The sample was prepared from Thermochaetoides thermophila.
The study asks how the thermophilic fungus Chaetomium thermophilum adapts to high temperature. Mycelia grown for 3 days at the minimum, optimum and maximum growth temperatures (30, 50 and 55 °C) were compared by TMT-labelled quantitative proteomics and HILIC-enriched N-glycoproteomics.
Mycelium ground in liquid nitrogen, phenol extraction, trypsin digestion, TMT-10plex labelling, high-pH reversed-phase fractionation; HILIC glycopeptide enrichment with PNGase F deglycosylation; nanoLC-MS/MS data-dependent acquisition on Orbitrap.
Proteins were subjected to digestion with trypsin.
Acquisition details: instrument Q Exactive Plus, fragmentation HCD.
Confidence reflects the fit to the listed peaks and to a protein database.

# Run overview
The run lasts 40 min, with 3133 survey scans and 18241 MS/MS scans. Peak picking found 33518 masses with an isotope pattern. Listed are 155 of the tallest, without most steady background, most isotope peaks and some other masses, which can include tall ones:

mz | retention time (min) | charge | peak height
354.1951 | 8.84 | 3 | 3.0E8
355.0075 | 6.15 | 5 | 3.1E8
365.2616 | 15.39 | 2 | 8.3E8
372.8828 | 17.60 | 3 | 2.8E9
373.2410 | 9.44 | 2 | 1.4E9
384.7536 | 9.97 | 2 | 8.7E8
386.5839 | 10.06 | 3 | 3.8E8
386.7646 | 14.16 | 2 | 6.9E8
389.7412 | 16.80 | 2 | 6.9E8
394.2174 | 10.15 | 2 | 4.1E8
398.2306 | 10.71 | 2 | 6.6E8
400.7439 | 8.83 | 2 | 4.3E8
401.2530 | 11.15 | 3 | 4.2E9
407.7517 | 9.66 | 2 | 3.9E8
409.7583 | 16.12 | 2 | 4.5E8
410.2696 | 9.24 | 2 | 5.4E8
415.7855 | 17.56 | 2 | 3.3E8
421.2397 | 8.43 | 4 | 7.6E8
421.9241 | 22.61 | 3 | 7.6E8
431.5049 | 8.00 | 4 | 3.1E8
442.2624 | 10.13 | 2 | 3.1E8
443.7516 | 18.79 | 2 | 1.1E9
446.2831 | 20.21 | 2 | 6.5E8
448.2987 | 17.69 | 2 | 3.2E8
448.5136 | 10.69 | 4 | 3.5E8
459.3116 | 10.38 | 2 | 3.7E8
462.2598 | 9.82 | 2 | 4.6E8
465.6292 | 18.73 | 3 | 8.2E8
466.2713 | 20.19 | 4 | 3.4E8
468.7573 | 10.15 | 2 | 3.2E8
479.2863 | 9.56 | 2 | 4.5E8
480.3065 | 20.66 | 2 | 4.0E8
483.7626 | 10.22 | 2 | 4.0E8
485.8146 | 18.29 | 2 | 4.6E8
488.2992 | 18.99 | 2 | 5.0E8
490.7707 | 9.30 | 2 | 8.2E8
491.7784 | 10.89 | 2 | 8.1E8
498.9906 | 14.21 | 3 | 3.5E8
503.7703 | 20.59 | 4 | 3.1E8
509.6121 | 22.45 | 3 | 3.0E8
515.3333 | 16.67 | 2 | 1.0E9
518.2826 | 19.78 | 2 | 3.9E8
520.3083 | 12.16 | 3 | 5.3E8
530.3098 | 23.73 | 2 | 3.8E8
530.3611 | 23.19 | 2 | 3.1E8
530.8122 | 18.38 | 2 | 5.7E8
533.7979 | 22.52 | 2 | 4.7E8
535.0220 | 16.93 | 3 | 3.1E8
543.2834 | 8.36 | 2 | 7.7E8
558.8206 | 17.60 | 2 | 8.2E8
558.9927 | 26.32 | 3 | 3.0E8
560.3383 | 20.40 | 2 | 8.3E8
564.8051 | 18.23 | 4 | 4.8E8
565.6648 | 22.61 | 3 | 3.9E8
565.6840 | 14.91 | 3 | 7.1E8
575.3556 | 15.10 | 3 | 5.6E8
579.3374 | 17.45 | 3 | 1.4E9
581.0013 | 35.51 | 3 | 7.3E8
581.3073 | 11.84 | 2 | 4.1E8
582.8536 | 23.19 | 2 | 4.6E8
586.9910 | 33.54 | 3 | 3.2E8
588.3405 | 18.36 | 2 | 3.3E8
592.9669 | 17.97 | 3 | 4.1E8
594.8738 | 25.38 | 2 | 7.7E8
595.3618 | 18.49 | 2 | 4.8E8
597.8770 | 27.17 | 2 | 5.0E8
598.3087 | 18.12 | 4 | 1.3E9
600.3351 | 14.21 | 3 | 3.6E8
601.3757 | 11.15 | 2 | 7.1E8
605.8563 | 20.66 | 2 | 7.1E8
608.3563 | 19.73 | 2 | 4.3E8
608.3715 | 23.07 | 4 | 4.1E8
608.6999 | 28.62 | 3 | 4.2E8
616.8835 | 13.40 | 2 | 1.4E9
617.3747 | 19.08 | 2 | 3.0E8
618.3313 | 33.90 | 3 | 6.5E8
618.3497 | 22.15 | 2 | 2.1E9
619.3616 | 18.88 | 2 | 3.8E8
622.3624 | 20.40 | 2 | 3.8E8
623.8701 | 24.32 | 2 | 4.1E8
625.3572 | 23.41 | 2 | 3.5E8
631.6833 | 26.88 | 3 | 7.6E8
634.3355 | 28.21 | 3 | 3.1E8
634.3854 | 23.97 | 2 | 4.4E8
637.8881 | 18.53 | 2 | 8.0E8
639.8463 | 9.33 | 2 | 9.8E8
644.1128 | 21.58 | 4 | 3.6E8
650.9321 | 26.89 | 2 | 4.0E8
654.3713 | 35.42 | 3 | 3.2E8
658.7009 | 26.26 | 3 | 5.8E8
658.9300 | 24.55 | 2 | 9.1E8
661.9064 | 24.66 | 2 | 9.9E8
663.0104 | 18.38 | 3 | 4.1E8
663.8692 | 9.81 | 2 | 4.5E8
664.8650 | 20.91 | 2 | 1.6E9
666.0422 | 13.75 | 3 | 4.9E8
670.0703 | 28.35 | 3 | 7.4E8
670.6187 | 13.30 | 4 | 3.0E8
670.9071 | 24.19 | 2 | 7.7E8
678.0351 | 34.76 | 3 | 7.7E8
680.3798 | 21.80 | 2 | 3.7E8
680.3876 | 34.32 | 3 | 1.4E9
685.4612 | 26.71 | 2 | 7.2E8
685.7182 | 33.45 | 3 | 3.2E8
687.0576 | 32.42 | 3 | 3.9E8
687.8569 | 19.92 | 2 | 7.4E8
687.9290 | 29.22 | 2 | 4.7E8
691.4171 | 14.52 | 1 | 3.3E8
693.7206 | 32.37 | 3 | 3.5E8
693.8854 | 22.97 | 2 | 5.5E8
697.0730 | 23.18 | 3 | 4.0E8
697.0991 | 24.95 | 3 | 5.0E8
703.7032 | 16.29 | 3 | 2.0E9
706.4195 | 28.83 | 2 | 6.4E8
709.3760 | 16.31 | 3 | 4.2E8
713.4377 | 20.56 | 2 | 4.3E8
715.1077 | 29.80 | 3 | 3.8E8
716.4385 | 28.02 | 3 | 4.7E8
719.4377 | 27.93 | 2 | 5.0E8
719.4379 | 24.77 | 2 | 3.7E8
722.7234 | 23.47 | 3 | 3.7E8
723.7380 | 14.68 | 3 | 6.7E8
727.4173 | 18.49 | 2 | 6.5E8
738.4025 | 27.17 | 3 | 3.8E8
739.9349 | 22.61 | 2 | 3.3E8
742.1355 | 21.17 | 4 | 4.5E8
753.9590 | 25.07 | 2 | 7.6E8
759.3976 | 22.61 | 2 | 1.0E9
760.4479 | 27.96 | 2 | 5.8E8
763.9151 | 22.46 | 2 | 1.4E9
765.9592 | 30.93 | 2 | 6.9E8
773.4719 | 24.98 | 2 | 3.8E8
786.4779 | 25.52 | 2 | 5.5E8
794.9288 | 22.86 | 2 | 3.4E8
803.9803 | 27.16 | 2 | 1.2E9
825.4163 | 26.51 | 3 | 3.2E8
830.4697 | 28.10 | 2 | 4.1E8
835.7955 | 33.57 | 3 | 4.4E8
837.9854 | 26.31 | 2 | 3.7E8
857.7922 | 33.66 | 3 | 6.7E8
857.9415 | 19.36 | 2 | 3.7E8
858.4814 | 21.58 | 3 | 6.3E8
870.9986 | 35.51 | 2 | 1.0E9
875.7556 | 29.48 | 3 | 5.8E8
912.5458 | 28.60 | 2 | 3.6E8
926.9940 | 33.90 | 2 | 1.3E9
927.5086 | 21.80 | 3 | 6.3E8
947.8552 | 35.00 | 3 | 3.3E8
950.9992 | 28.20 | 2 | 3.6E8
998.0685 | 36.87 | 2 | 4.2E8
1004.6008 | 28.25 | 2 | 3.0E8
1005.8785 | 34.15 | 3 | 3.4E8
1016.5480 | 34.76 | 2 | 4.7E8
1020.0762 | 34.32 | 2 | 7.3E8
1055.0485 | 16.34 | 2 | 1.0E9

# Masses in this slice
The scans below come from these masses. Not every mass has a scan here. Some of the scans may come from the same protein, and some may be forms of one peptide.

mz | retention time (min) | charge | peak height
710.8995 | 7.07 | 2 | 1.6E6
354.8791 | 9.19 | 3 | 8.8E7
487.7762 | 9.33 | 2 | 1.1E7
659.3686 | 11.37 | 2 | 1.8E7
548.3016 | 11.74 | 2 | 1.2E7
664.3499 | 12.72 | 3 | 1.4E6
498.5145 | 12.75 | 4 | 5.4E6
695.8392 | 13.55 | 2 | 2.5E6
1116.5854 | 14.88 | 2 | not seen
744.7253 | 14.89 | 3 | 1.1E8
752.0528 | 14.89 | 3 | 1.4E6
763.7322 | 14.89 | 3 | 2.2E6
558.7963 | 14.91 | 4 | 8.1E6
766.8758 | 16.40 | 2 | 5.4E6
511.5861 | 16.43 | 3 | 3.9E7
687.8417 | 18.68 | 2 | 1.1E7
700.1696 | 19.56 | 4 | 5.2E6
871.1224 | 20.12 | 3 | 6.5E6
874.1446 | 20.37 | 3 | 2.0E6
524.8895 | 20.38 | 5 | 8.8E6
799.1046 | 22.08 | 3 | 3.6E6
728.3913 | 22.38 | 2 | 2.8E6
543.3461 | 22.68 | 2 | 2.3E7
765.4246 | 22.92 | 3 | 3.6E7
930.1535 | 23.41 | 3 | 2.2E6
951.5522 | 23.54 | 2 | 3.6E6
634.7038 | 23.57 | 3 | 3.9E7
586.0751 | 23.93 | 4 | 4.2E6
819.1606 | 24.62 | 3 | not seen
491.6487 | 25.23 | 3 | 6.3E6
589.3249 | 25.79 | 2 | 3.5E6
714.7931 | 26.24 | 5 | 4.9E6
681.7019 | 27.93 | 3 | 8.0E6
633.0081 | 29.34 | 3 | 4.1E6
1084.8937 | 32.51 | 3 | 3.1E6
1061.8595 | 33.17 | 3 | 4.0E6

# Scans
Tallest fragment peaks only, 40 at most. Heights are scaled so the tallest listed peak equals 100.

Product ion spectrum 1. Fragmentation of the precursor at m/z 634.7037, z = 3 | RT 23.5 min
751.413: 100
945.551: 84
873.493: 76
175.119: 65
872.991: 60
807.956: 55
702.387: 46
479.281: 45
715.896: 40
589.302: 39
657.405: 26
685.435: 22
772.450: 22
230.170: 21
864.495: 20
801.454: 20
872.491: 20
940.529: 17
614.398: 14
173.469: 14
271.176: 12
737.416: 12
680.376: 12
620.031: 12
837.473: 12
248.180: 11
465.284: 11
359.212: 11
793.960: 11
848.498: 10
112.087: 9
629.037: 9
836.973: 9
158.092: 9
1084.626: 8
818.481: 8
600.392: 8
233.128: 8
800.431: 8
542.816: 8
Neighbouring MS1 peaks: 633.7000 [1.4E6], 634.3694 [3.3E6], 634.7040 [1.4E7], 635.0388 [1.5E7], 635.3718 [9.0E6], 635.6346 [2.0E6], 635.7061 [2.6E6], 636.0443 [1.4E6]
Assigned peaks: Imm-R-NH3 at 112.087 | y1-NH3 at 158.092 | y1 at 175.119 | cleaved tag at 230.170 | y2-NH3 at 271.176 | b1 at 359.212 | b6^2 at 479.281 | y10-NH3^2 at 542.816 | b3 at 589.302 | y6 at 614.398 | y12^2 at 657.405 | b10^2 at 680.376 | y7 at 685.435 | b4 at 702.387 | b11^2 at 715.896 | b12^2 at 751.413 | y14^2 at 772.450 | b5 at 801.454 | b13^2 at 807.956 | y8 at 848.498 | b14^2 at 864.495 | b6-NH3 at 940.529 | y9 at 945.551 | y10-NH3 at 1084.626
What it could be:
* (tmt)-ETELVRPYAAAAILR (prob. 0.99)

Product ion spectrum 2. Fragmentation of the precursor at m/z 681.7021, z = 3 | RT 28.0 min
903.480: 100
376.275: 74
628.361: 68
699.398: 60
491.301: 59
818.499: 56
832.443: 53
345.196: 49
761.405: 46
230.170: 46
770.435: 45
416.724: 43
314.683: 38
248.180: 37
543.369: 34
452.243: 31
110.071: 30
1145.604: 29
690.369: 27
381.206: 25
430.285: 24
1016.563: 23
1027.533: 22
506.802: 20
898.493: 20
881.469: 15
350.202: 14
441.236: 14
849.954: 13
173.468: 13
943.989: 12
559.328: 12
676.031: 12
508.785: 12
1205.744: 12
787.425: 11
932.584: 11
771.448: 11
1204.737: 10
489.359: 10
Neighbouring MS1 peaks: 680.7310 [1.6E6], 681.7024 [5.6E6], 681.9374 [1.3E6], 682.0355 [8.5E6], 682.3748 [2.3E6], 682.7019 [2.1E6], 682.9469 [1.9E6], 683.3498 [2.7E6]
Assigned peaks: Imm-H at 110.071 | cleaved tag at 230.170 | y3^2 at 314.683 | b1 at 345.196 | y4^2 at 350.202 | y1 at 376.275 | y6-NH3^2 at 441.236 | y2 at 491.301 | b3 at 559.328 | y3 at 628.361 | prec-NH3^3 at 676.031 | b4 at 690.369 | y4 at 699.398 | b5 at 761.405 | y5 at 770.435 | b6 at 832.443 | y14^2 at 849.954 | y6-NH3 at 881.469 | y6 at 898.493 | b7 at 903.480 | b8 at 1016.563 | y7 at 1027.533 | b9 at 1145.604
What it could be:
* (tmt)-N(deam)TLMAAALEQAAHDK(tmt) (prob. 0.99)

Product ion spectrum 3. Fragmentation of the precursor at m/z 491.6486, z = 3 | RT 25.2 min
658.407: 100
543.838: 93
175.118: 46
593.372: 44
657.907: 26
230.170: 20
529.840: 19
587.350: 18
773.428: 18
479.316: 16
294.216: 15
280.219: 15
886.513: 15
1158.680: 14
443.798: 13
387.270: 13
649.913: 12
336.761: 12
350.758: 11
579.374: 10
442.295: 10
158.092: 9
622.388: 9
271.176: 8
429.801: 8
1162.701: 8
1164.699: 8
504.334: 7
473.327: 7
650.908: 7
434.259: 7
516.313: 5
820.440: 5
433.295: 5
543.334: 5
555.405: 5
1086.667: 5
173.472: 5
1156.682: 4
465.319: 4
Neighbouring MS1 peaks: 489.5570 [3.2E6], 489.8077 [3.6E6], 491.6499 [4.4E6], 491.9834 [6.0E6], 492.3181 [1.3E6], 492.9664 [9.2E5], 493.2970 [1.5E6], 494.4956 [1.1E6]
Assigned peaks: y1-NH3 at 158.092 | y1 at 175.118 | cleaved tag at 230.170 | y2-NH3 at 271.176 | b1^2 at 294.216 | b2^2 at 350.758 | y3 at 387.270 | b3^2 at 443.798 | b4^2 at 479.316 | y4 at 516.313 | b5^2 at 543.838 | y5 at 587.350 | b6^2 at 593.372 | b7^2 at 649.913 | y6 at 773.428 | y7 at 886.513 | b5 at 1086.667
What it could be:
* (tmt)-K(tmt)LWAEVLR (prob. 0.99)

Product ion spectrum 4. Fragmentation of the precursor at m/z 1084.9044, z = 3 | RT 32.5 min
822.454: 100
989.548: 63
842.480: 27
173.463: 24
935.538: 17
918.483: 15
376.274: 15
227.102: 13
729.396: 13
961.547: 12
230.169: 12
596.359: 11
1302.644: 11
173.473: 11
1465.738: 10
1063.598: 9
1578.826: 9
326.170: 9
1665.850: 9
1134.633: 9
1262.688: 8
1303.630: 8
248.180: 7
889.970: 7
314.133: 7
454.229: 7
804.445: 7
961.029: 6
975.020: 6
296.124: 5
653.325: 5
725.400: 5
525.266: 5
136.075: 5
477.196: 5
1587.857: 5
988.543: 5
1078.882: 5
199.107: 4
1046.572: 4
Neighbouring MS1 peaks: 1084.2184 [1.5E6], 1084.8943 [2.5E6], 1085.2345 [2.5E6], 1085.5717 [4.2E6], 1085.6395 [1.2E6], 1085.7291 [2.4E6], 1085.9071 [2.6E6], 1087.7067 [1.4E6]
Assigned peaks: Imm-Y at 136.075 | PE-CO internal at 199.107 | PE internal at 227.102 | cleaved tag at 230.169 | PSE-H2O internal at 296.124 | PSE internal at 314.133 | PEV internal at 326.170 | y1 at 376.274 | PEVQ internal at 454.229 | PSEY internal at 477.196 | PEVQA internal at 525.266 | y3 at 596.359 | PEVQAQ internal at 653.325 | y4 at 725.400 | b4 at 729.396 | y5-H2O at 804.445 | y5 at 822.454 | b5 at 842.480 | y6 at 935.538 | a6 at 961.547 | b6 at 989.548 | y7-NH3 at 1046.572 | y7 at 1063.598 | y8 at 1134.633 | y9 at 1262.688 | b10 at 1465.738 | b11 at 1578.826 | y12 at 1587.857 | b12 at 1665.850
What it could be:
* (ac)-AEK(tmt)ELFPSEYLSPEVQAQLPEGYK(tmt) (prob. 0.99)

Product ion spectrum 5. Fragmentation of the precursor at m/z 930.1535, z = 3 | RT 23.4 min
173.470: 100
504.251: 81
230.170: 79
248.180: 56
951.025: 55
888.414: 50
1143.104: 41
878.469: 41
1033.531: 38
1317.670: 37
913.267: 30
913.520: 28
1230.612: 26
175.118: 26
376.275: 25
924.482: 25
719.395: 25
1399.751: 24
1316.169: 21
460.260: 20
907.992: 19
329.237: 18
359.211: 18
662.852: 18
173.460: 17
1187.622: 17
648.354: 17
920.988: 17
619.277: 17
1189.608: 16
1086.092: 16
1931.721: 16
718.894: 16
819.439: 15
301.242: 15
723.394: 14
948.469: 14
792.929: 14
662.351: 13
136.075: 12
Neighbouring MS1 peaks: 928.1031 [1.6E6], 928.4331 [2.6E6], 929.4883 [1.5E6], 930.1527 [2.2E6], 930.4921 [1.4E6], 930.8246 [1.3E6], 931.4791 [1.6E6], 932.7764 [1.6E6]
Assigned peaks: Imm-Y at 136.075 | y1 at 175.118 | cleaved tag at 230.170 | a1 at 301.242 | b1 at 329.237 | y5 at 504.251 | y6 at 619.277 | y12^2 at 723.394 | b7 at 819.439 | y14^2 at 878.469 | y9 at 888.414 | prec-NH3^3 at 924.482 | b14^2 at 951.025 | b9 at 1033.531 | b18^2 at 1143.104 | y22^2 at 1230.612
What it could be:
* (tmt)-VSSGSTAVDYFSIK(tmt)PTAN(deam)GGQSR (prob. 0.90)

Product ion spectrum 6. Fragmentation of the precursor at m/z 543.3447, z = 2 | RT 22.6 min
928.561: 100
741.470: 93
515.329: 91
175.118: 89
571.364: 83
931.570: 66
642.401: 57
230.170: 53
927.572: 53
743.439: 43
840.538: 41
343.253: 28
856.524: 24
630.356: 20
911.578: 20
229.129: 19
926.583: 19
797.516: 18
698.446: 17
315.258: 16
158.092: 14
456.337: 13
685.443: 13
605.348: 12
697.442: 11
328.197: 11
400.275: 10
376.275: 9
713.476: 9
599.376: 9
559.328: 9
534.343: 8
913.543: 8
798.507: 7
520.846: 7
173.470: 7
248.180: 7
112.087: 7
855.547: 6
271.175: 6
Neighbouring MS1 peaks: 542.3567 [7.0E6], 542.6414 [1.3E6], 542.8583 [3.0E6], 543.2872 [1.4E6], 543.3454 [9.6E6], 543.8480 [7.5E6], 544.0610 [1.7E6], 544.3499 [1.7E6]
Assigned peaks: Imm-R-NH3 at 112.087 | y1-NH3 at 158.092 | y1 at 175.118 | y2-NH3 at 229.129 | cleaved tag at 230.170 | a1 at 315.258 | y3-NH3 at 328.197 | b1 at 343.253 | b2 at 456.337 | y5 at 515.329 | prec-H2O^2 at 534.343 | b3 at 571.364 | y6 at 630.356 | b4 at 642.401 | a5 at 713.476 | b5 at 741.470 | y7 at 743.439 | b6 at 840.538 | b7 at 911.578
What it could be:
* (tmt)-LIDAVVAR (prob. 0.99)

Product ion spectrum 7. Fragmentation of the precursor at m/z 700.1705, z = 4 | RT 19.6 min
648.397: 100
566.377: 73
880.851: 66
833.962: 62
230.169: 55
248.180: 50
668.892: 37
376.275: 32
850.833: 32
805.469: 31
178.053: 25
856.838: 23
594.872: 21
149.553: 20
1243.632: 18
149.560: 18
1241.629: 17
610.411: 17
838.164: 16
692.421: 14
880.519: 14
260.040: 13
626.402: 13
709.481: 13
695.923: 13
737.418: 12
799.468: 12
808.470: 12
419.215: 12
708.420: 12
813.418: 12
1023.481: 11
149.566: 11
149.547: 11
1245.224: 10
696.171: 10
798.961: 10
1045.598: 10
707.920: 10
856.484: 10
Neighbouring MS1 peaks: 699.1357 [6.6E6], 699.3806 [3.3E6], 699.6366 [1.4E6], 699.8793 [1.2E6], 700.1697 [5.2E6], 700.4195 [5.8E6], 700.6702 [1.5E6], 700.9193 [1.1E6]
Assigned peaks: -
What it could be: no peptide assigned

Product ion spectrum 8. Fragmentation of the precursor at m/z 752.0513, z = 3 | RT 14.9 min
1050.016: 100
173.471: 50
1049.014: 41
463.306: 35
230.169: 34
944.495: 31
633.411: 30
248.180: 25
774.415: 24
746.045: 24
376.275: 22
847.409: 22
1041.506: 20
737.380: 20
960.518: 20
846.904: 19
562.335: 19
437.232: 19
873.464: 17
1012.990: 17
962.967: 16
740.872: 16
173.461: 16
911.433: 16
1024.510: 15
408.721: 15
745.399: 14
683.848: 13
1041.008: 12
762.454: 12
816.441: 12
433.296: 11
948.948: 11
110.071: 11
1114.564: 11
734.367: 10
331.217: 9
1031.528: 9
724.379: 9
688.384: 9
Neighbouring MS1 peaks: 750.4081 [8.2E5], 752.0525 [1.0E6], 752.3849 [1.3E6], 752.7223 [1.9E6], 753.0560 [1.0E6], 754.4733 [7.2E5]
Assigned peaks: -
What it could be: no peptide assigned

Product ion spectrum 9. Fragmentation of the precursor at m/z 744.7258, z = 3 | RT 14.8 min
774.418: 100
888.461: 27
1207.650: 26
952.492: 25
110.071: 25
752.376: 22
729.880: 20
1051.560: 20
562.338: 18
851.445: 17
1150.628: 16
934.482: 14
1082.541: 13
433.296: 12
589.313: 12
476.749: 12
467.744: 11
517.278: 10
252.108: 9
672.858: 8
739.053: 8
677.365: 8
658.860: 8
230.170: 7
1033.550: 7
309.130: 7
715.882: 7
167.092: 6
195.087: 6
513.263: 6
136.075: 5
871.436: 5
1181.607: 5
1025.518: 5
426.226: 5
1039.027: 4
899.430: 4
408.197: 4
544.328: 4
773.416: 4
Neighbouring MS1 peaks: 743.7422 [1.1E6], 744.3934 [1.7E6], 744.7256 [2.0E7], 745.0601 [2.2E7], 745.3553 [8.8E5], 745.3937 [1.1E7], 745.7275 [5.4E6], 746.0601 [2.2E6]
Assigned peaks: Imm-H at 110.071 | Imm-Y at 136.075 | GH-CO internal at 167.092 | GH internal at 195.087 | cleaved tag at 230.170 | HN internal at 252.108 | GHN internal at 309.130 | VGHN internal at 408.197 | y2 at 433.296 | y7^2 at 513.263 | y3-H2O at 544.328 | y3 at 562.338 | b4 at 589.313 | b11^2 at 672.858 | y4 at 677.365 | b12^2 at 729.880 | prec-NH3^3 at 739.053 | b5 at 752.376 | y5 at 774.418 | b6 at 851.445 | y6-NH3 at 871.436 | y6 at 888.461 | b7-H2O at 934.482 | b7 at 952.492 | y7 at 1025.518 | b8-H2O at 1033.550 | b8 at 1051.560 | y8 at 1082.541 | b9 at 1150.628 | y9 at 1181.607 | b10 at 1207.650
What it could be:
* (tmt)-TSGNYVTVVGHNPDEGK(tmt) (prob. 0.99)

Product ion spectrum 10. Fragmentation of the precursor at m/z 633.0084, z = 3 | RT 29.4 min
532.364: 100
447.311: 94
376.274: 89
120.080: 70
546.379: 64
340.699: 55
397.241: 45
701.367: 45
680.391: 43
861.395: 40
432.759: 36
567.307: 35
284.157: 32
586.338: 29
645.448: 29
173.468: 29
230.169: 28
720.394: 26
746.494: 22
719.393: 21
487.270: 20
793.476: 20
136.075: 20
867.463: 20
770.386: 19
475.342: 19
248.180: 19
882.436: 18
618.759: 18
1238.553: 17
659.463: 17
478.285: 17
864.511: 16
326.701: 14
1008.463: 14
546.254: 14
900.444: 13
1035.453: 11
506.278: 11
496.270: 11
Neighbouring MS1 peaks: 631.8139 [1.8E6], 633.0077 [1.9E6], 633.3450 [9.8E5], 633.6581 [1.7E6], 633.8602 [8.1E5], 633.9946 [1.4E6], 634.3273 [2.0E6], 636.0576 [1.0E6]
Assigned peaks: Imm-F at 120.080 | cleaved tag at 230.169 | y1 at 376.274 | y2 at 447.311 | b3 at 487.270 | y3 at 546.379 | b4 at 586.338 | y4 at 659.463 | b5 at 701.367 | b6 at 861.395 | b7 at 1008.463 | b9 at 1238.553
What it could be:
* (tmt)-DAAVDC(cam)FTEIVAK(tmt) (prob. 0.99)

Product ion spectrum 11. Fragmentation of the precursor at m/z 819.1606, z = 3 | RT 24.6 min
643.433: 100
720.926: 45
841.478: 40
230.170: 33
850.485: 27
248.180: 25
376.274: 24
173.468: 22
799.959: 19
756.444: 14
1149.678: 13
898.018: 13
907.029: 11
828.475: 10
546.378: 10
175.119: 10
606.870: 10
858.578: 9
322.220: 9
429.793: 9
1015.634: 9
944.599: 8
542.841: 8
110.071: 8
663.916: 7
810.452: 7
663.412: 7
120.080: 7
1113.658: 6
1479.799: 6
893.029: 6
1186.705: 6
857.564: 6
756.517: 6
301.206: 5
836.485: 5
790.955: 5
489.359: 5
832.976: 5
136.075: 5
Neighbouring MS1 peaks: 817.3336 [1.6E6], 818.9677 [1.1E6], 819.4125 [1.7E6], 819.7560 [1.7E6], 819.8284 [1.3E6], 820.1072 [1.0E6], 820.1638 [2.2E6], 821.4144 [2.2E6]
Assigned peaks: cleaved tag at 230.170 | b1 at 301.206 | y4^2 at 322.220 | y1 at 376.274 | b4^2 at 429.793 | y2 at 489.359 | b6^2 at 542.841 | y3 at 546.378 | b7^2 at 606.870 | y4 at 643.433 | b8^2 at 663.412 | b8^2 M+1 at 663.916 | b9^2 at 720.926 | b10^2 at 756.444 | y5 at 756.517 | b11-H2O^2 at 790.955 | b11^2 at 799.959 | b12-H2O^2 at 841.478 | b12^2 at 850.485 | y6 at 857.564 | b4 at 858.578 | b13-H2O^2 at 898.018 | b13^2 at 907.029 | y7 at 944.599 | y8 at 1015.634
What it could be:
* (tmt)-ASLK(tmt)PEQLDASTIPGLK(tmt) (prob. 0.99)

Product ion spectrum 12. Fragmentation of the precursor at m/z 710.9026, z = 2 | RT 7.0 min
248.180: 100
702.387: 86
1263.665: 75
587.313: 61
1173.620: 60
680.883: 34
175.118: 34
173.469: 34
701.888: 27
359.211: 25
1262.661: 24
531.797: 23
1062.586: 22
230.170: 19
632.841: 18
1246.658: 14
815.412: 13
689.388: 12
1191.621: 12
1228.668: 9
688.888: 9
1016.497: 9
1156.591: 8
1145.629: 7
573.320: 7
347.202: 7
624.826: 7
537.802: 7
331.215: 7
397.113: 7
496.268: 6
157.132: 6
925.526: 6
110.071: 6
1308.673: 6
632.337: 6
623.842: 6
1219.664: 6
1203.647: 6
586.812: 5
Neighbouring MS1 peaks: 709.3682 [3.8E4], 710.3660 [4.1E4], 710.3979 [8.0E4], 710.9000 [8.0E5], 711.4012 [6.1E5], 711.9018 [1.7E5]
Assigned peaks: -
What it could be: none found

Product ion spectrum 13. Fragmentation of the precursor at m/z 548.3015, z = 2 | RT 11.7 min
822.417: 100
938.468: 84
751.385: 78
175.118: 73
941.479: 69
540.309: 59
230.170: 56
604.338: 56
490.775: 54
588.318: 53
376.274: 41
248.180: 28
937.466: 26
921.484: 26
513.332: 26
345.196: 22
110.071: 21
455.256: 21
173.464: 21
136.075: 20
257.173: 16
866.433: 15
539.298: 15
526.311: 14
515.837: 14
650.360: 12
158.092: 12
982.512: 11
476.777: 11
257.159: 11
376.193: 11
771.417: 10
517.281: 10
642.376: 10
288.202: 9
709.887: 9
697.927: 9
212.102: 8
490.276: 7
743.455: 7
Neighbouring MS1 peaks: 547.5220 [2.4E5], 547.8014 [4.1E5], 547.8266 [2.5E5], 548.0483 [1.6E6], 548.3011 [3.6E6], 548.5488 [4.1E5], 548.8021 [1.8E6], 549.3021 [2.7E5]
Assigned peaks: Imm-Y at 136.075 | y1-NH3 at 158.092 | y1 at 175.118 | cleaved tag at 230.170 | y2-NH3 at 257.159 | b1 at 345.196 | y4-H2O at 490.276 | b3 at 517.281 | prec-H2O^2 at 539.298 | b4 at 588.318 | y6 at 650.360 | b5 at 751.385 | b6 at 822.417 | b7 at 921.484
What it could be:
* (tmt)-DTAAYAVR (prob. 0.99)

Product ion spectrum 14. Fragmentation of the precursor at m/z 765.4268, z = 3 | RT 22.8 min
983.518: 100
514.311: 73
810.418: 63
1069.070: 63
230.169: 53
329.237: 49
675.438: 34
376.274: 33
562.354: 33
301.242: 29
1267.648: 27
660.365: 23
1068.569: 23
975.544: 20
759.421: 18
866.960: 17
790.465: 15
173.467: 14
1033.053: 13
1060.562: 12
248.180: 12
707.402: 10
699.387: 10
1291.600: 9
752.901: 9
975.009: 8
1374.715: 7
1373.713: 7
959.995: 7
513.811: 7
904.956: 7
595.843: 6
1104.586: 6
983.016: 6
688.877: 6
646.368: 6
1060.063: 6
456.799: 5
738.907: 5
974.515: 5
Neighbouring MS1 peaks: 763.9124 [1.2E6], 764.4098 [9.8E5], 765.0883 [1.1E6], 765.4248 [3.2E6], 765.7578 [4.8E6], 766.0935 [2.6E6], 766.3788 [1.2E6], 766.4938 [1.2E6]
Assigned peaks: cleaved tag at 230.169 | a1 at 301.242 | b1 at 329.237 | y1 at 376.274 | b4^2 at 456.799 | b5^2 at 514.311 | y2 at 562.354 | b6^2 at 595.843 | b7^2 at 660.365 | y3 at 675.438 | b8^2 at 688.877 | PK(tmt)ED internal at 699.387 | b9^2 at 752.901 | prec-H2O^3 at 759.421 | y4 at 790.465 | b10^2 at 810.418 | b11^2 at 866.960 | b12^2 at 959.995 | y12-H2O^2 at 974.515 | y12-NH3^2 at 975.009 | y6 at 975.544 | y12^2 at 983.518 | y7 at 1104.586 | y8 at 1267.648
What it could be:
* (tmt)-VPK(tmt)EDYEGQDLWK(tmt) (prob. 0.99)

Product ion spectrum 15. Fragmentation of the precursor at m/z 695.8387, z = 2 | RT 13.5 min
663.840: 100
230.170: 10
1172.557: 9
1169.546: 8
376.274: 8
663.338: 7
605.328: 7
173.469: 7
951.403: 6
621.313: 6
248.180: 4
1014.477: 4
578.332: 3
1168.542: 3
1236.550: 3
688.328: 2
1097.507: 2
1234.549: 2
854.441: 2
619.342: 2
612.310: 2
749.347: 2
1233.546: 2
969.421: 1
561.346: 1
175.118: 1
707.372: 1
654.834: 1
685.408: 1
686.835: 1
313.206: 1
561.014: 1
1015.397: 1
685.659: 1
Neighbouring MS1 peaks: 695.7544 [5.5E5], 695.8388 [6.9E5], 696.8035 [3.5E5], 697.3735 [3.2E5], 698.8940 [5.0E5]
Assigned peaks: cleaved tag at 230.170 | y1 at 376.274 | y3 at 578.332 | prec-CH4SO^2 at 663.840 | prec-H2O^2 at 686.835 | y4 at 707.372 | b4-CH4SO at 749.347 | y5 at 854.441 | b6-CH4SO at 951.403 | y6 at 1014.477 | b6 at 1015.397
What it could be:
* (tmt)-M(ox)C(cam)FESDK(tmt) (prob. 0.90)

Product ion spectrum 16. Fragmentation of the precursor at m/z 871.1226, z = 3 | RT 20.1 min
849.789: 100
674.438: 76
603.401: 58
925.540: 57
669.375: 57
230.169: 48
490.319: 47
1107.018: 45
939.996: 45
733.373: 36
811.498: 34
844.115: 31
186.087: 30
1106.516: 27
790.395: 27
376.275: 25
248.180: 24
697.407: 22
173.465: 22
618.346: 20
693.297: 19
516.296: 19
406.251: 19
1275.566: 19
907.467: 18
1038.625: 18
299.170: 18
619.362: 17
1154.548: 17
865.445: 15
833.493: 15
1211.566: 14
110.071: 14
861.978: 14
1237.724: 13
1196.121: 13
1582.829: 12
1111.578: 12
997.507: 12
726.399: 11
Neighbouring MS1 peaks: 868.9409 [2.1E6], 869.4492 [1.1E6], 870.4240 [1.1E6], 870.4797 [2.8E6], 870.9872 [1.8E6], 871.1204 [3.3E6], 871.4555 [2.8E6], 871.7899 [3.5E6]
Assigned peaks: Imm-H at 110.071 | cleaved tag at 230.169 | VAQ internal at 299.170 | y1 at 376.275 | y5^2 at 406.251 | y2 at 490.319 | y3 at 603.401 | b3 at 618.346 | y9^2 at 619.362 | b4-CH4SO at 669.375 | y4 at 674.438 | y11^2 at 697.407 | b5-CH4SO at 726.399 | b4 at 733.373 | b5 at 790.395 | y5 at 811.498 | prec-CH4SO^3 at 849.789 | prec-NH3^3 at 865.445 | y6 at 925.540 | y16^2 at 939.996 | y17^2 at 997.507 | y7 at 1038.625 | b9-CH4SO at 1154.548 | b10-CH4SO at 1211.566 | y9 at 1237.724 | b10 at 1275.566
What it could be:
* (tmt)-M(ox)LQN(deam)GPSEDGVAQINHAINK(tmt) (prob. 0.99)

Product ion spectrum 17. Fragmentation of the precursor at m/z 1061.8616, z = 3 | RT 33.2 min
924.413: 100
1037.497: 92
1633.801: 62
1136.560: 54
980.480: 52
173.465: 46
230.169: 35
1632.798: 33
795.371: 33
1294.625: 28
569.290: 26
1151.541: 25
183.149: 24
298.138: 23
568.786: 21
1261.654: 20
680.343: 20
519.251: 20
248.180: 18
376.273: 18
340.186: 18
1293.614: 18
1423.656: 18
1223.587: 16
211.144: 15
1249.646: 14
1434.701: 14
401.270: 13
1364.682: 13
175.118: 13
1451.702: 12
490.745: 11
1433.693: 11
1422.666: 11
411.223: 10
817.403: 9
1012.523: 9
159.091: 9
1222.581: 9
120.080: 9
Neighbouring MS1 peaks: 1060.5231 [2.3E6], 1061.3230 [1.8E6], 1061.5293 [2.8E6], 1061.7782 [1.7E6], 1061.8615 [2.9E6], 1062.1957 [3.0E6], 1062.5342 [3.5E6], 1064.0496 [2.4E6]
Assigned peaks: Imm-F at 120.080 | Imm-W at 159.091 | y1 at 175.118 | PL-CO internal at 183.149 | PL internal at 211.144 | cleaved tag at 230.169 | PLE internal at 340.186 | PLEA internal at 411.223 | y8^2 at 490.745 | y4 at 569.290 | b4 at 680.343 | b5 at 795.371 | b6 at 924.413 | y8 at 980.480 | b7 at 1037.497 | b8 at 1136.560 | y10 at 1151.541 | y11 at 1222.581 | y11 M+1 at 1223.587 | b9 at 1249.646 | y12 at 1293.614 | y12 M+1 at 1294.625 | b10 at 1364.682 | y13 at 1422.666 | y26^2 at 1433.693 | b11 at 1451.702 | y15 at 1632.798 | y15 M+1 at 1633.801
What it could be:
* (tmt)-STFDDELVLDSVPLEAAGNPGAWHAWR via the M+1 peak (prob. 0.99)

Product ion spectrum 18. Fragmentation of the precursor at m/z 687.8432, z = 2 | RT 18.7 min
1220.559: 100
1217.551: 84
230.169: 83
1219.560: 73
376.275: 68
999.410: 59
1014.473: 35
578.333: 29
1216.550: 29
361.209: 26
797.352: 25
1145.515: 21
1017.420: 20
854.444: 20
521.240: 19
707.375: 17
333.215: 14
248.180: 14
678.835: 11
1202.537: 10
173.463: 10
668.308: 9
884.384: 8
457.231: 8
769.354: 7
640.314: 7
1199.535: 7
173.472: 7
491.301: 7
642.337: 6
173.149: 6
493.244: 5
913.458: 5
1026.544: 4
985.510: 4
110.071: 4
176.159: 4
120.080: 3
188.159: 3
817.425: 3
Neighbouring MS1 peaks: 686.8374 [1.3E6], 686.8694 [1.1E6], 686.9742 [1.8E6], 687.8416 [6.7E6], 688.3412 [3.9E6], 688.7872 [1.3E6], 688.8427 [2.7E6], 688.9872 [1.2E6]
Relative to scan 15, the neutral mass is about 15.99 Da lighter. Shared peaks include scan 15's y1, y3, y4, y5 and y6. Shifted by that mass: that scan's b6 to 999.410.
Assigned peaks: Imm-F at 120.080 | cleaved tag at 230.169 | a1 at 333.215 | b1 at 361.209 | y1 at 376.275 | y2 at 491.301 | a2 at 493.244 | b2 at 521.240 | y3 at 578.333 | a3 at 640.314 | b3 at 668.308 | prec-H2O^2 at 678.835 | y4 at 707.375 | a4 at 769.354 | b4 at 797.352 | y5 at 854.444 | b5 at 884.384 | b6 at 999.410 | y6 at 1014.473
What it could be:
* (tmt)-MC(cam)FESDK(tmt) (prob. 0.99)

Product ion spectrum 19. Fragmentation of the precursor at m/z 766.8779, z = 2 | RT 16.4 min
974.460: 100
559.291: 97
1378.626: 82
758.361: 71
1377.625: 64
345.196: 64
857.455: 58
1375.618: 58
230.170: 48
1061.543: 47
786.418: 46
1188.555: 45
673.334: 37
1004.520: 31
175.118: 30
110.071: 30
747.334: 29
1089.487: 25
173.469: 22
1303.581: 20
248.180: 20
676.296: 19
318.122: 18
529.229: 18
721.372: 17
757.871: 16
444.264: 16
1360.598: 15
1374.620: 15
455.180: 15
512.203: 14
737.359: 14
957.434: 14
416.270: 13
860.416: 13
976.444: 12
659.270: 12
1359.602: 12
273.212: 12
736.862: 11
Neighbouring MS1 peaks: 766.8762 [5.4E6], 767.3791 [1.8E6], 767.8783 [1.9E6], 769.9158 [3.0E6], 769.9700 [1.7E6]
Assigned peaks: Imm-H at 110.071 | y1 at 175.118 | cleaved tag at 230.170 | y2-NH3 at 318.122 | b1 at 345.196 | a2 at 416.270 | b2 at 444.264 | y3-NH3 at 455.180 | y4-NH3 at 512.203 | y4 at 529.229 | b3 at 559.291 | y5-NH3 at 659.270 | b4 at 673.334 | y5 at 676.296 | y6 at 747.334 | prec-H2O^2 at 757.871 | prec-NH3^2 at 758.361 | b5 at 786.418 | b6 at 857.455 | y7 at 860.416 | y8-NH3 at 957.434 | y8 at 974.460 | b7 at 1004.520 | b8 at 1061.543 | y9 at 1089.487 | y10 at 1188.555
What it could be:
* (tmt)-DVDNLAFGHC(cam)R (prob. 0.99)

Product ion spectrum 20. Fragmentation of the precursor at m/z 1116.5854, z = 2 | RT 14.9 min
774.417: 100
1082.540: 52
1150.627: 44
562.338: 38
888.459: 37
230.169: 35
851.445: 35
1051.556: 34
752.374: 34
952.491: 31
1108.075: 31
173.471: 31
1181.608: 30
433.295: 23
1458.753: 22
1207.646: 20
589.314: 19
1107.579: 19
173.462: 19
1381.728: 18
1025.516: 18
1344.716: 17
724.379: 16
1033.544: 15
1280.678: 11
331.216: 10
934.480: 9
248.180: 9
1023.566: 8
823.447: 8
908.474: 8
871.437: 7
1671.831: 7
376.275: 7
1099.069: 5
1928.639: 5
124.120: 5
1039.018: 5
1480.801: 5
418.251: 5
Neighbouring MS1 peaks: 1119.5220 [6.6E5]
The same neutral mass as scan 9, in a different charge state and at about the same time. Recurring here: that scan's b10, y2, y3, y5, y6, y7, y8 and y9.
Assigned peaks: cleaved tag at 230.169 | b1 at 331.216 | y1 at 376.275 | b2 at 418.251 | y2 at 433.295 | y3 at 562.338 | b4 at 589.314 | a5 at 724.379 | b5 at 752.374 | y5 at 774.417 | a6 at 823.447 | b6 at 851.445 | y6-NH3 at 871.437 | y6 at 888.459 | b7-H2O at 934.480 | b7 at 952.491 | a8 at 1023.566 | y7 at 1025.516 | b8-H2O at 1033.544 | b8 at 1051.556 | y8 at 1082.540 | prec-H2O^2 at 1107.579 | prec-NH3^2 at 1108.075 | b9 at 1150.627 | y9 at 1181.608 | b10 at 1207.646 | y10 at 1280.678 | b11 at 1344.716 | y11 at 1381.728 | b12 at 1458.753 | y12 at 1480.801
What it could be:
* (tmt)-TSGNYVTVVGHNPDEGK(tmt) (prob. 0.99)

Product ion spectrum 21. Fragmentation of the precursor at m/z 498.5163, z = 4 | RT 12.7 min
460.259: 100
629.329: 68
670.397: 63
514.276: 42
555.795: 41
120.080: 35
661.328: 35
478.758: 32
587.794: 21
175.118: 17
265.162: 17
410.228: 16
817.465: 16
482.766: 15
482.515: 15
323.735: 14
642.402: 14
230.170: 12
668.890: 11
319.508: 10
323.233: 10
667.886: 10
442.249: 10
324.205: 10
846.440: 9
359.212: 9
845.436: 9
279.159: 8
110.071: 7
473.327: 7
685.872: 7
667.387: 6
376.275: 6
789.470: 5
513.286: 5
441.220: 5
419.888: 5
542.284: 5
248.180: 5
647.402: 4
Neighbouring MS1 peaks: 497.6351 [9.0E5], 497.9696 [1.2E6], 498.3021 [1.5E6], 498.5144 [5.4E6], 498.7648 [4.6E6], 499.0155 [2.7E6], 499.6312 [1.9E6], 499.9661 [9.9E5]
Assigned peaks: Imm-H at 110.071 | Imm-F at 120.080 | y1 at 175.118 | cleaved tag at 230.170 | y6^3 at 319.508 | y3^2 at 324.205 | b1 at 359.212 | y5^2 at 410.228 | y9^3 at 441.220 | b2-H2O at 442.249 | b2 at 460.259 | y6^2 at 478.758 | prec-CH4SO^4 at 482.515 | prec-CH4SO^4 M+1 at 482.766 | y7^2 at 514.276 | y8-CH4SO^2 at 555.795 | y8^2 at 587.794 | y9-CH4SO^2 at 629.329 | a4 at 642.402 | y3 at 647.402 | y9^2 at 661.328 | b4 at 670.397 | a5 at 789.470 | b5 at 817.465
What it could be:
* (tmt)-ETPIFM(ox)AHGDK(tmt)DR (prob. 0.99)

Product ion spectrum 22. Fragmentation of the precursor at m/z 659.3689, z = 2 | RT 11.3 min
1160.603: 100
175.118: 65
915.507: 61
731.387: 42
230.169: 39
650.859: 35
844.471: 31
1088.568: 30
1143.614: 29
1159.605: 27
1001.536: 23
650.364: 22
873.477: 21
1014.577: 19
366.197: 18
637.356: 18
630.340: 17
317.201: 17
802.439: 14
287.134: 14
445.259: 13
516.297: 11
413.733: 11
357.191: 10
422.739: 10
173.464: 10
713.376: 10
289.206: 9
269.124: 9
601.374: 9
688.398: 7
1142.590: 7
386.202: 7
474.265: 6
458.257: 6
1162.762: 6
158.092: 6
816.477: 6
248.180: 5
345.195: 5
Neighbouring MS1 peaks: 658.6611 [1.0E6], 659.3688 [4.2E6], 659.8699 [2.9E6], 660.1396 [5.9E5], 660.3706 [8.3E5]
Assigned peaks: y1-NH3 at 158.092 | y1 at 175.118 | cleaved tag at 230.169 | y2-NH3 at 287.134 | a1 at 289.206 | b1 at 317.201 | y3-NH3 at 386.202 | b2 at 445.259 | y4 at 474.265 | b3 at 516.297 | b4 at 630.340 | prec-H2O^2 at 650.364 | prec-NH3^2 at 650.859 | y6 at 688.398 | b5-H2O at 713.376 | b5 at 731.387 | y7 at 802.439 | a6 at 816.477 | b6 at 844.471 | y8 at 873.477 | b7 at 915.507 | y9 at 1001.536 | b8 at 1014.577 | b9 at 1143.614
What it could be:
* (tmt)-SQANTLAVER (prob. 0.99)

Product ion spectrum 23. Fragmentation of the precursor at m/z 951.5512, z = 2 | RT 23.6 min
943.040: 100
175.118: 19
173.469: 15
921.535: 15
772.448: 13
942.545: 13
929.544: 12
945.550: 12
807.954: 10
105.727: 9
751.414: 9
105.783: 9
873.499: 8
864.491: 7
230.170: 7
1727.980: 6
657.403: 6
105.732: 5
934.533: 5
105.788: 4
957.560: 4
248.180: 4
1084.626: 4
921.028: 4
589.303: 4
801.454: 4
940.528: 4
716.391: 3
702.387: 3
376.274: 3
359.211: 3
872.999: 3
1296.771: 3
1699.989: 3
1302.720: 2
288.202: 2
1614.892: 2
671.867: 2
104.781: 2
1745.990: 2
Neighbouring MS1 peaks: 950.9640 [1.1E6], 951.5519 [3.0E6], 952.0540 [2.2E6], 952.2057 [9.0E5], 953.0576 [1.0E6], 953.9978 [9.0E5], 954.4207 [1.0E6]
Same neutral mass as scan 1, in a different charge state and at about the same time. Recurring here: scan 1's b5, b12^2, b13^2, b14^2, y1, y9, y12^2 and y14^2.
Assigned peaks: y1 at 175.118 | cleaved tag at 230.170 | y2 at 288.202 | b1 at 359.211 | b3 at 589.303 | y12^2 at 657.403 | b10-NH3^2 at 671.867 | b4 at 702.387 | b12^2 at 751.414 | y14^2 at 772.448 | b5 at 801.454 | b13^2 at 807.954 | b14^2 at 864.491 | b6-NH3 at 940.528 | prec-H2O^2 at 942.545 | prec-NH3^2 at 943.040 | y9 at 945.550 | b6 at 957.560 | y10-NH3 at 1084.626 | y12-NH3 at 1296.771 | b13 at 1614.892 | a14 at 1699.989 | b14 at 1727.980
What it could be:
* (tmt)-ETELVRPYAAAAILR (prob. 0.99)

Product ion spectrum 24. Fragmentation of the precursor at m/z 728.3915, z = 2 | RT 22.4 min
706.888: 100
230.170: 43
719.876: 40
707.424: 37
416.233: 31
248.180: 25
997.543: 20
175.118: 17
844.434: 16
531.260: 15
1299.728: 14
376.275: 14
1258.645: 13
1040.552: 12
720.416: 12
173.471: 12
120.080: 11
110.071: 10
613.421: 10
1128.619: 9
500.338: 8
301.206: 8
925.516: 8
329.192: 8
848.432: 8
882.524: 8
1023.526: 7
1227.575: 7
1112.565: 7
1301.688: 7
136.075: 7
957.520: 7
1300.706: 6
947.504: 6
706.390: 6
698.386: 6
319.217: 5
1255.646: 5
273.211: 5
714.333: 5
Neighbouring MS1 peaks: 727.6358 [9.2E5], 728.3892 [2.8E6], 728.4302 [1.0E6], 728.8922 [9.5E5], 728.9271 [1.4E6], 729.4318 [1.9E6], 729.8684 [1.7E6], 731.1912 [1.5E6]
Assigned peaks: -
What it could be: not identified

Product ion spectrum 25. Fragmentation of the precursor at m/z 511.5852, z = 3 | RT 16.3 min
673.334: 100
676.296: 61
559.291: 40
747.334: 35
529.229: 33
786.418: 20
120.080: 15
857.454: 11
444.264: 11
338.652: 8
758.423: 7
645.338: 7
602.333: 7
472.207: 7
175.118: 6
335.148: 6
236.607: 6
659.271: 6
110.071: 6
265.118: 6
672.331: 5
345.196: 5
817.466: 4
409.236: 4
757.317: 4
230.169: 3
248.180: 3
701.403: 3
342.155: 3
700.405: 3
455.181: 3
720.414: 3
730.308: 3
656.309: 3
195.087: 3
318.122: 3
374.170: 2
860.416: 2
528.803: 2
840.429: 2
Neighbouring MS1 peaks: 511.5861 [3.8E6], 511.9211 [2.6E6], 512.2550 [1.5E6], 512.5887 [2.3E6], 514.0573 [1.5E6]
Same neutral mass as scan 19, at another charge and at about the same time. Recurring here: scan 19's b4, b5, b6, y1, y4, y5, y6 and y7.
Assigned peaks: Imm-H at 110.071 | Imm-F at 120.080 | y1 at 175.118 | GH internal at 195.087 | cleaved tag at 230.169 | y3^2 at 236.607 | y4^2 at 265.118 | y2-NH3 at 318.122 | y2 at 335.148 | y5^2 at 338.652 | FGH internal at 342.155 | b1 at 345.196 | y6^2 at 374.170 | b2 at 444.264 | y3-NH3 at 455.181 | y3 at 472.207 | y4 at 529.229 | b3 at 559.291 | a4 at 645.338 | b4-NH3 at 656.309 | y5-NH3 at 659.271 | b4 at 673.334 | y5 at 676.296 | y6-NH3 at 730.308 | y6 at 747.334 | a5 at 758.423 | b5 at 786.418 | b6-NH3 at 840.429 | b6 at 857.454 | y7 at 860.416
What it could be:
* (tmt)-DVDNLAFGHC(cam)R (prob. 0.99)
Probable co-eluting peptide: (tmt)-AATEVAQTDLPPTHPIR [z=4] - b4 at 602.333 | b5 at 701.403 | y6 at 720.414 | y7 at 817.466

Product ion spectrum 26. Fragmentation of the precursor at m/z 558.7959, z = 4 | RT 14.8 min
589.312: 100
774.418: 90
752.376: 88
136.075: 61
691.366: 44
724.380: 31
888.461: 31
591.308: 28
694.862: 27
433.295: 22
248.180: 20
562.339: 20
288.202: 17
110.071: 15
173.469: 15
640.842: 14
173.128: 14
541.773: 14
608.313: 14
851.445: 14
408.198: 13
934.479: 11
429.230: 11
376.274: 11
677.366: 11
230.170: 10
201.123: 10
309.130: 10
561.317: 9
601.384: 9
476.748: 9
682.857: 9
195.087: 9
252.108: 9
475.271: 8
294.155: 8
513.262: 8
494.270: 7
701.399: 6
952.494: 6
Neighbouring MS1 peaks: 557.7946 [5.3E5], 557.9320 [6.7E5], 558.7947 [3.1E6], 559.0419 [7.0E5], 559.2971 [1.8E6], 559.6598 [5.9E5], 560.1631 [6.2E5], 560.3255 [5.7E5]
The same neutral mass as scan 9, at another charge and at about the same time. Recurring here: that scan's b6, b7, y2, y3, y4, y5, y6 and y7^2.
Assigned peaks: Imm-H at 110.071 | Imm-Y at 136.075 | VT-CO internal at 173.128 | GH internal at 195.087 | VT internal at 201.123 | cleaved tag at 230.170 | HN internal at 252.108 | VGH internal at 294.155 | GHN internal at 309.130 | y1 at 376.274 | VGHN internal at 408.198 | y2 at 433.295 | b3 at 475.271 | y12^3 at 494.270 | y7^2 at 513.262 | y8^2 at 541.773 | a4 at 561.317 | y3 at 562.339 | b4 at 589.312 | y9^2 at 591.308 | y10^2 at 640.842 | y4 at 677.366 | y11-NH3^2 at 682.857 | y11^2 at 691.366 | a5 at 724.380 | b5 at 752.376 | y5 at 774.418 | b6 at 851.445 | y6 at 888.461 | b7-H2O at 934.479 | b7 at 952.494
What it could be:
* (tmt)-TSGNYVTVVGHNPDEGK(tmt) (prob. 0.99)

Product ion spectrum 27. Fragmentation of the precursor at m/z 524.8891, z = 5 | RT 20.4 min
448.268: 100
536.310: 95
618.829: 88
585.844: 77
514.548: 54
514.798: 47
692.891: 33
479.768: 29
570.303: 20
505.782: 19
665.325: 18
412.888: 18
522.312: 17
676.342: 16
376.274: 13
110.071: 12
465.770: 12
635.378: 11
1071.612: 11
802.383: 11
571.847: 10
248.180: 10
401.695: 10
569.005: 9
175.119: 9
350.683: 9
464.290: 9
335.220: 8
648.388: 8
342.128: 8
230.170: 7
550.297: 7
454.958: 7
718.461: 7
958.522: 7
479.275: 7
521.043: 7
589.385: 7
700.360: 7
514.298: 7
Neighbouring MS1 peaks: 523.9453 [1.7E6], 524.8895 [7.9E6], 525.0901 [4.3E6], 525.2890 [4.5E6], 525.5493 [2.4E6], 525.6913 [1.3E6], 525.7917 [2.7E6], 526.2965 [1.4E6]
Assigned peaks: Imm-H at 110.071 | y1 at 175.119 | cleaved tag at 230.170 | y3^2 at 335.220 | DPE internal at 342.128 | y8^3 at 412.888 | y5^2 at 448.268 | b6^2 at 479.768 | y6^2 at 505.782 | b7^2 at 536.310 | y7^2 at 570.303 | b8^2 at 585.844 | y8^2 at 618.829 | b9^2 at 635.378 | y9^2 at 676.342 | b10^2 at 692.891 | b6 at 958.522 | b7 at 1071.612
What it could be:
* (tmt)-GRWETVLVVDPEDPEHK(tmt)R (prob. 0.99)

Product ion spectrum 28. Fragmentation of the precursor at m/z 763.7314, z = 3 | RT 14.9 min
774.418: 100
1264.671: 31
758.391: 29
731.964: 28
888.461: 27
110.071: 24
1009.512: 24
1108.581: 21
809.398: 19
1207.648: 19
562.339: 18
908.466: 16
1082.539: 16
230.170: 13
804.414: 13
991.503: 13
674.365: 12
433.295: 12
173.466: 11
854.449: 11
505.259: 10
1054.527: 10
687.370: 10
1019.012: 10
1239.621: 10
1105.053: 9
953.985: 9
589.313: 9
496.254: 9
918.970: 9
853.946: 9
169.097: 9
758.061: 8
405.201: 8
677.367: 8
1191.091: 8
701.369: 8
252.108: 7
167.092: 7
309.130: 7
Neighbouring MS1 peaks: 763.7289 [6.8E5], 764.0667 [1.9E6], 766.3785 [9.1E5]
Assigned peaks: -
What it could be: unassigned

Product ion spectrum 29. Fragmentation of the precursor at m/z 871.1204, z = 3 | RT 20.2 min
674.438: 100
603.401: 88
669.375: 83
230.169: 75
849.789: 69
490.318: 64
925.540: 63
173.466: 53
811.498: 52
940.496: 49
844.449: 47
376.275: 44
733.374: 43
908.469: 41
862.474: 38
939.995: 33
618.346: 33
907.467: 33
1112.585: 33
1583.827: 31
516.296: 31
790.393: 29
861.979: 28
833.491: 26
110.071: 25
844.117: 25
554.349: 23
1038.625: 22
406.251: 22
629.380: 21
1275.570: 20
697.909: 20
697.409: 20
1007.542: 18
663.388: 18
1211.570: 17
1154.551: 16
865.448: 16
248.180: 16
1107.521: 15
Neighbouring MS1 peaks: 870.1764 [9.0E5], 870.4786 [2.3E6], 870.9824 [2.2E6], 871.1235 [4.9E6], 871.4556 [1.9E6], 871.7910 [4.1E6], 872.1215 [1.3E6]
Same precursor as scan 16 and at about the same time. The peaks in common include scan 16's y3, y4, y5, y5^2, y6, y7, y11^2 and y16^2.
Assigned peaks: Imm-H at 110.071 | cleaved tag at 230.169 | y1 at 376.275 | y5^2 at 406.251 | y2 at 490.318 | b3-CH4SO at 554.349 | y3 at 603.401 | b3 at 618.346 | b4-CH4SO at 669.375 | y4 at 674.438 | y11^2 at 697.409 | y11^2 M+1 at 697.909 | b4 at 733.374 | b5 at 790.393 | y5 at 811.498 | prec-CH4SO^3 at 849.789 | prec-NH3^3 at 865.448 | y6 at 925.540 | y16^2 at 939.995 | y16^2 M+1 at 940.496 | y7 at 1038.625 | b9-CH4SO at 1154.551 | b10-CH4SO at 1211.570 | b10 at 1275.570
What it could be:
* (tmt)-M(ox)LQN(deam)GPSEDGVAQINHAINK(tmt) (prob. 0.99)

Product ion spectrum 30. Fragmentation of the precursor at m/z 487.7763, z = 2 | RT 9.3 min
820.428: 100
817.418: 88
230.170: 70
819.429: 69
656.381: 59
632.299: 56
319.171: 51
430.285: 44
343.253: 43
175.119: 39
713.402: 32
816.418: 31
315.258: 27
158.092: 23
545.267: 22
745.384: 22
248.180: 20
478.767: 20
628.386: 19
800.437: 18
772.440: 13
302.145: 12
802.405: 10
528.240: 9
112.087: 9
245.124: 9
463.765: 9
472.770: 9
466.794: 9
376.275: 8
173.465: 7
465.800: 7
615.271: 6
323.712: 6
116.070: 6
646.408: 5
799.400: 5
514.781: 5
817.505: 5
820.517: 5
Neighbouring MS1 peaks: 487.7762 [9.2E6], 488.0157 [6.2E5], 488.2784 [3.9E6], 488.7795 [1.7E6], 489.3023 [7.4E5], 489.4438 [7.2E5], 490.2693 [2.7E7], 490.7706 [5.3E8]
Assigned peaks: Imm-R-NH3 at 112.087 | y1-NH3 at 158.092 | y1 at 175.119 | cleaved tag at 230.170 | y2-NH3 at 245.124 | y3-NH3 at 302.145 | a1 at 315.258 | y3 at 319.171 | b1 at 343.253 | b2 at 430.285 | prec-H2O^2 at 478.767 | y5-NH3 at 528.240 | y5 at 545.267 | y6-NH3 at 615.271 | a4 at 628.386 | y6 at 632.299 | b4 at 656.381 | b5 at 713.402 | a6 at 772.440 | b6 at 800.437
What it could be:
* (tmt)-ISPEGSR (prob. 0.99)

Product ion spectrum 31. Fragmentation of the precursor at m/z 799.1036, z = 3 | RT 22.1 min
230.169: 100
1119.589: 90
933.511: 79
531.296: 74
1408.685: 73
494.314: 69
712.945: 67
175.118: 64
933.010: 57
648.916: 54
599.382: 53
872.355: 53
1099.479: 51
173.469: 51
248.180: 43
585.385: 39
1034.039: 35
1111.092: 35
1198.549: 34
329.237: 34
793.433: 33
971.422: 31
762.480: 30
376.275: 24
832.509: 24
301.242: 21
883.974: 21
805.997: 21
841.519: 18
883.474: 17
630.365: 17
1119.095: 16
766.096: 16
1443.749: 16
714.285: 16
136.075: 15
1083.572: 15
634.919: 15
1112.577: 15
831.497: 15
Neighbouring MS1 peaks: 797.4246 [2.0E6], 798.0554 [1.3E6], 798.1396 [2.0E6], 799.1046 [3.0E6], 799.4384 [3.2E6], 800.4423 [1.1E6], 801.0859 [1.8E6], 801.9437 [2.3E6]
Assigned peaks: Imm-Y at 136.075 | y1 at 175.118 | cleaved tag at 230.169 | a1 at 301.242 | b1 at 329.237 | b5^2 at 494.314 | b3 at 531.296 | b7^2 at 599.382 | b4 at 630.365 | b8^2 at 648.916 | b9^2 at 712.945 | y5 at 714.285 | b10^2 at 762.480 | prec-NH3^3 at 793.433 | b11^2 at 805.997 | b12-H2O^2 at 832.509 | b12^2 at 841.519 | y7 at 872.355 | y13^2 at 883.474 | y13^2 M+1 at 883.974 | y14^2 at 933.010 | y14^2 M+1 at 933.511 | y8 at 971.422 | y16^2 at 1034.039 | y9 at 1099.479 | b16^2 at 1111.092 | y10 at 1198.549 | y12 at 1408.685
What it could be:
* (tmt)-VSDVK(tmt)PIVQVSAYTC(cam)DR (prob. 0.99)

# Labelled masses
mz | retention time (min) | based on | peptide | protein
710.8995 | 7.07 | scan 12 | unknown | -
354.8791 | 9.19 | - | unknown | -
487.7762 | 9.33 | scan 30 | (tmt)-ISPEGSR | L-type lectin-like domain-containing protein (G0S5M0)
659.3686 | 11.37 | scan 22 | (tmt)-SQANTLAVER | Exportin-T (G0SHK4)
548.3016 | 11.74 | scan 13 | (tmt)-DTAAYAVR | General negative regulator of transcription subunit 1 (G0SAL9)
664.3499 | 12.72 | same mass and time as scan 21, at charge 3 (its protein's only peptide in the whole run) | (tmt)-ETPIFM(ox)AHGDK(tmt)DR | Acyl-protein thioesterase 1 (G0S154) (rests on one peptide)
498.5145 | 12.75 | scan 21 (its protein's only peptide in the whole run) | (tmt)-ETPIFM(ox)AHGDK(tmt)DR | Acyl-protein thioesterase 1 (G0S154) (rests on one peptide)
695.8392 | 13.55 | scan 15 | (tmt)-M(ox)C(cam)FESDK(tmt) | L-type lectin-like domain-containing protein (G0S5M0)
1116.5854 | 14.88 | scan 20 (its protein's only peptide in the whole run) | (tmt)-TSGNYVTVVGHNPDEGK(tmt) | 60S ribosomal protein L2-like protein (G0S4P8) (rests on one peptide)
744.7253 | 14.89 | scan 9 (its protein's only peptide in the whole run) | (tmt)-TSGNYVTVVGHNPDEGK(tmt) | 60S ribosomal protein L2-like protein (G0S4P8) (rests on one peptide)
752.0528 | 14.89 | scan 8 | unknown | -
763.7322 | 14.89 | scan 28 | unknown | -
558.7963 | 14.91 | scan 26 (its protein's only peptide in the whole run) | (tmt)-TSGNYVTVVGHNPDEGK(tmt) | 60S ribosomal protein L2-like protein (G0S4P8) (rests on one peptide)
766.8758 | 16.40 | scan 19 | (tmt)-DVDNLAFGHC(cam)R | L-type lectin-like domain-containing protein (G0S5M0)
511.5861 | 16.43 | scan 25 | (tmt)-DVDNLAFGHC(cam)R | L-type lectin-like domain-containing protein (G0S5M0)
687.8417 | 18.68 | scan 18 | (tmt)-MC(cam)FESDK(tmt) | L-type lectin-like domain-containing protein (G0S5M0)
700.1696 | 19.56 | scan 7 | unknown | -
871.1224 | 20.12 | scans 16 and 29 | (tmt)-M(ox)LQN(deam)GPSEDGVAQINHAINK(tmt) | General negative regulator of transcription subunit 1 (G0SAL9)
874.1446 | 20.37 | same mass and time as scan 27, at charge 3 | (tmt)-GRWETVLVVDPEDPEHK(tmt)R | Putative mitochondrion protein (G0SCR7)
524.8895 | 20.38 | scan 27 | (tmt)-GRWETVLVVDPEDPEHK(tmt)R | Putative mitochondrion protein (G0SCR7)
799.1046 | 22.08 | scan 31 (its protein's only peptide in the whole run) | (tmt)-VSDVK(tmt)PIVQVSAYTC(cam)DR | MCM7 (rests on one peptide)
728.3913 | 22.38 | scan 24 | unknown | -
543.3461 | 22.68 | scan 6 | (tmt)-LIDAVVAR | General negative regulator of transcription subunit 1 (G0SAL9)
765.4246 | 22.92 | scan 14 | (tmt)-VPK(tmt)EDYEGQDLWK(tmt) | Putative mitochondrion protein (G0SCR7)
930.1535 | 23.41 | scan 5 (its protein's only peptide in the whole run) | (tmt)-VSSGSTAVDYFSIK(tmt)PTAN(deam)GGQSR | Putative universal stress protein (G0S6U6) (rests on one peptide)
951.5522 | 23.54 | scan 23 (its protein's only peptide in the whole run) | (tmt)-ETELVRPYAAAAILR | phenylalanine--tRNA ligase (G0S5P2) (rests on one peptide)
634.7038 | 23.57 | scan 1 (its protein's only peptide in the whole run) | (tmt)-ETELVRPYAAAAILR | phenylalanine--tRNA ligase (G0S5P2) (rests on one peptide)
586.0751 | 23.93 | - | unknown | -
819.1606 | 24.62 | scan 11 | (tmt)-ASLK(tmt)PEQLDASTIPGLK(tmt) | General negative regulator of transcription subunit 1 (G0SAL9)
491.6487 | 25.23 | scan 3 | (tmt)-K(tmt)LWAEVLR | General negative regulator of transcription subunit 1 (G0SAL9)
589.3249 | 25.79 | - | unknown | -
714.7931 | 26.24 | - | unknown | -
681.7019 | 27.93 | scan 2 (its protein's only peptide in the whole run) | (tmt)-N(deam)TLMAAALEQAAHDK(tmt) | NADH-ubiquinone oxidoreductase-like protein (G0S086) (rests on one peptide)
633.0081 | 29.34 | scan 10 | (tmt)-DAAVDC(cam)FTEIVAK(tmt) | Exportin-T (G0SHK4)
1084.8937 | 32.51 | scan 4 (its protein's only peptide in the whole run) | (ac)-AEK(tmt)ELFPSEYLSPEVQAQLPEGYK(tmt) | Glucosamine 6-phosphate N-acetyltransferase (G0S0W3) (rests on one peptide)
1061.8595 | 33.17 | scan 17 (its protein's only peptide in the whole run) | (tmt)-STFDDELVLDSVPLEAAGNPGAWHAWR via the M+1 peak | Small conjugating protein ligase-like protein (G0S5I9) (rests on one peptide)

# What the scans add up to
- Scans 3, 6, 11, 13, 16 and 29: 5 peptides of General negative regulator of transcription subunit 1 (CTHT_0042750, G0SAL9, Chaetomium thermophilum). These scans cover residues 418-434, 451-458, 993-1000, 2006-2025 and 2044-2051 of its 2193 residues.
- Scans 10 and 22: 2 peptides of Exportin-T (CTHT_0070330, G0SHK4, Chaetomium thermophilum). These scans cover residues 255-267 and 496-505 of its 1054 residues.
- Scans 14 and 27: 2 peptides of Putative mitochondrion protein (CTHT_0058180, G0SCR7, Chaetomium thermophilum). These scans cover residues 178-195 and 201-213 of its 240 residues.
- Scans 15, 18, 19, 25 and 30: 3 peptides of L-type lectin-like domain-containing protein (CTHT_0024750, G0S5M0, Chaetomium thermophilum). These scans cover residues 34-40, 160-170 and 199-205 of its 453 residues.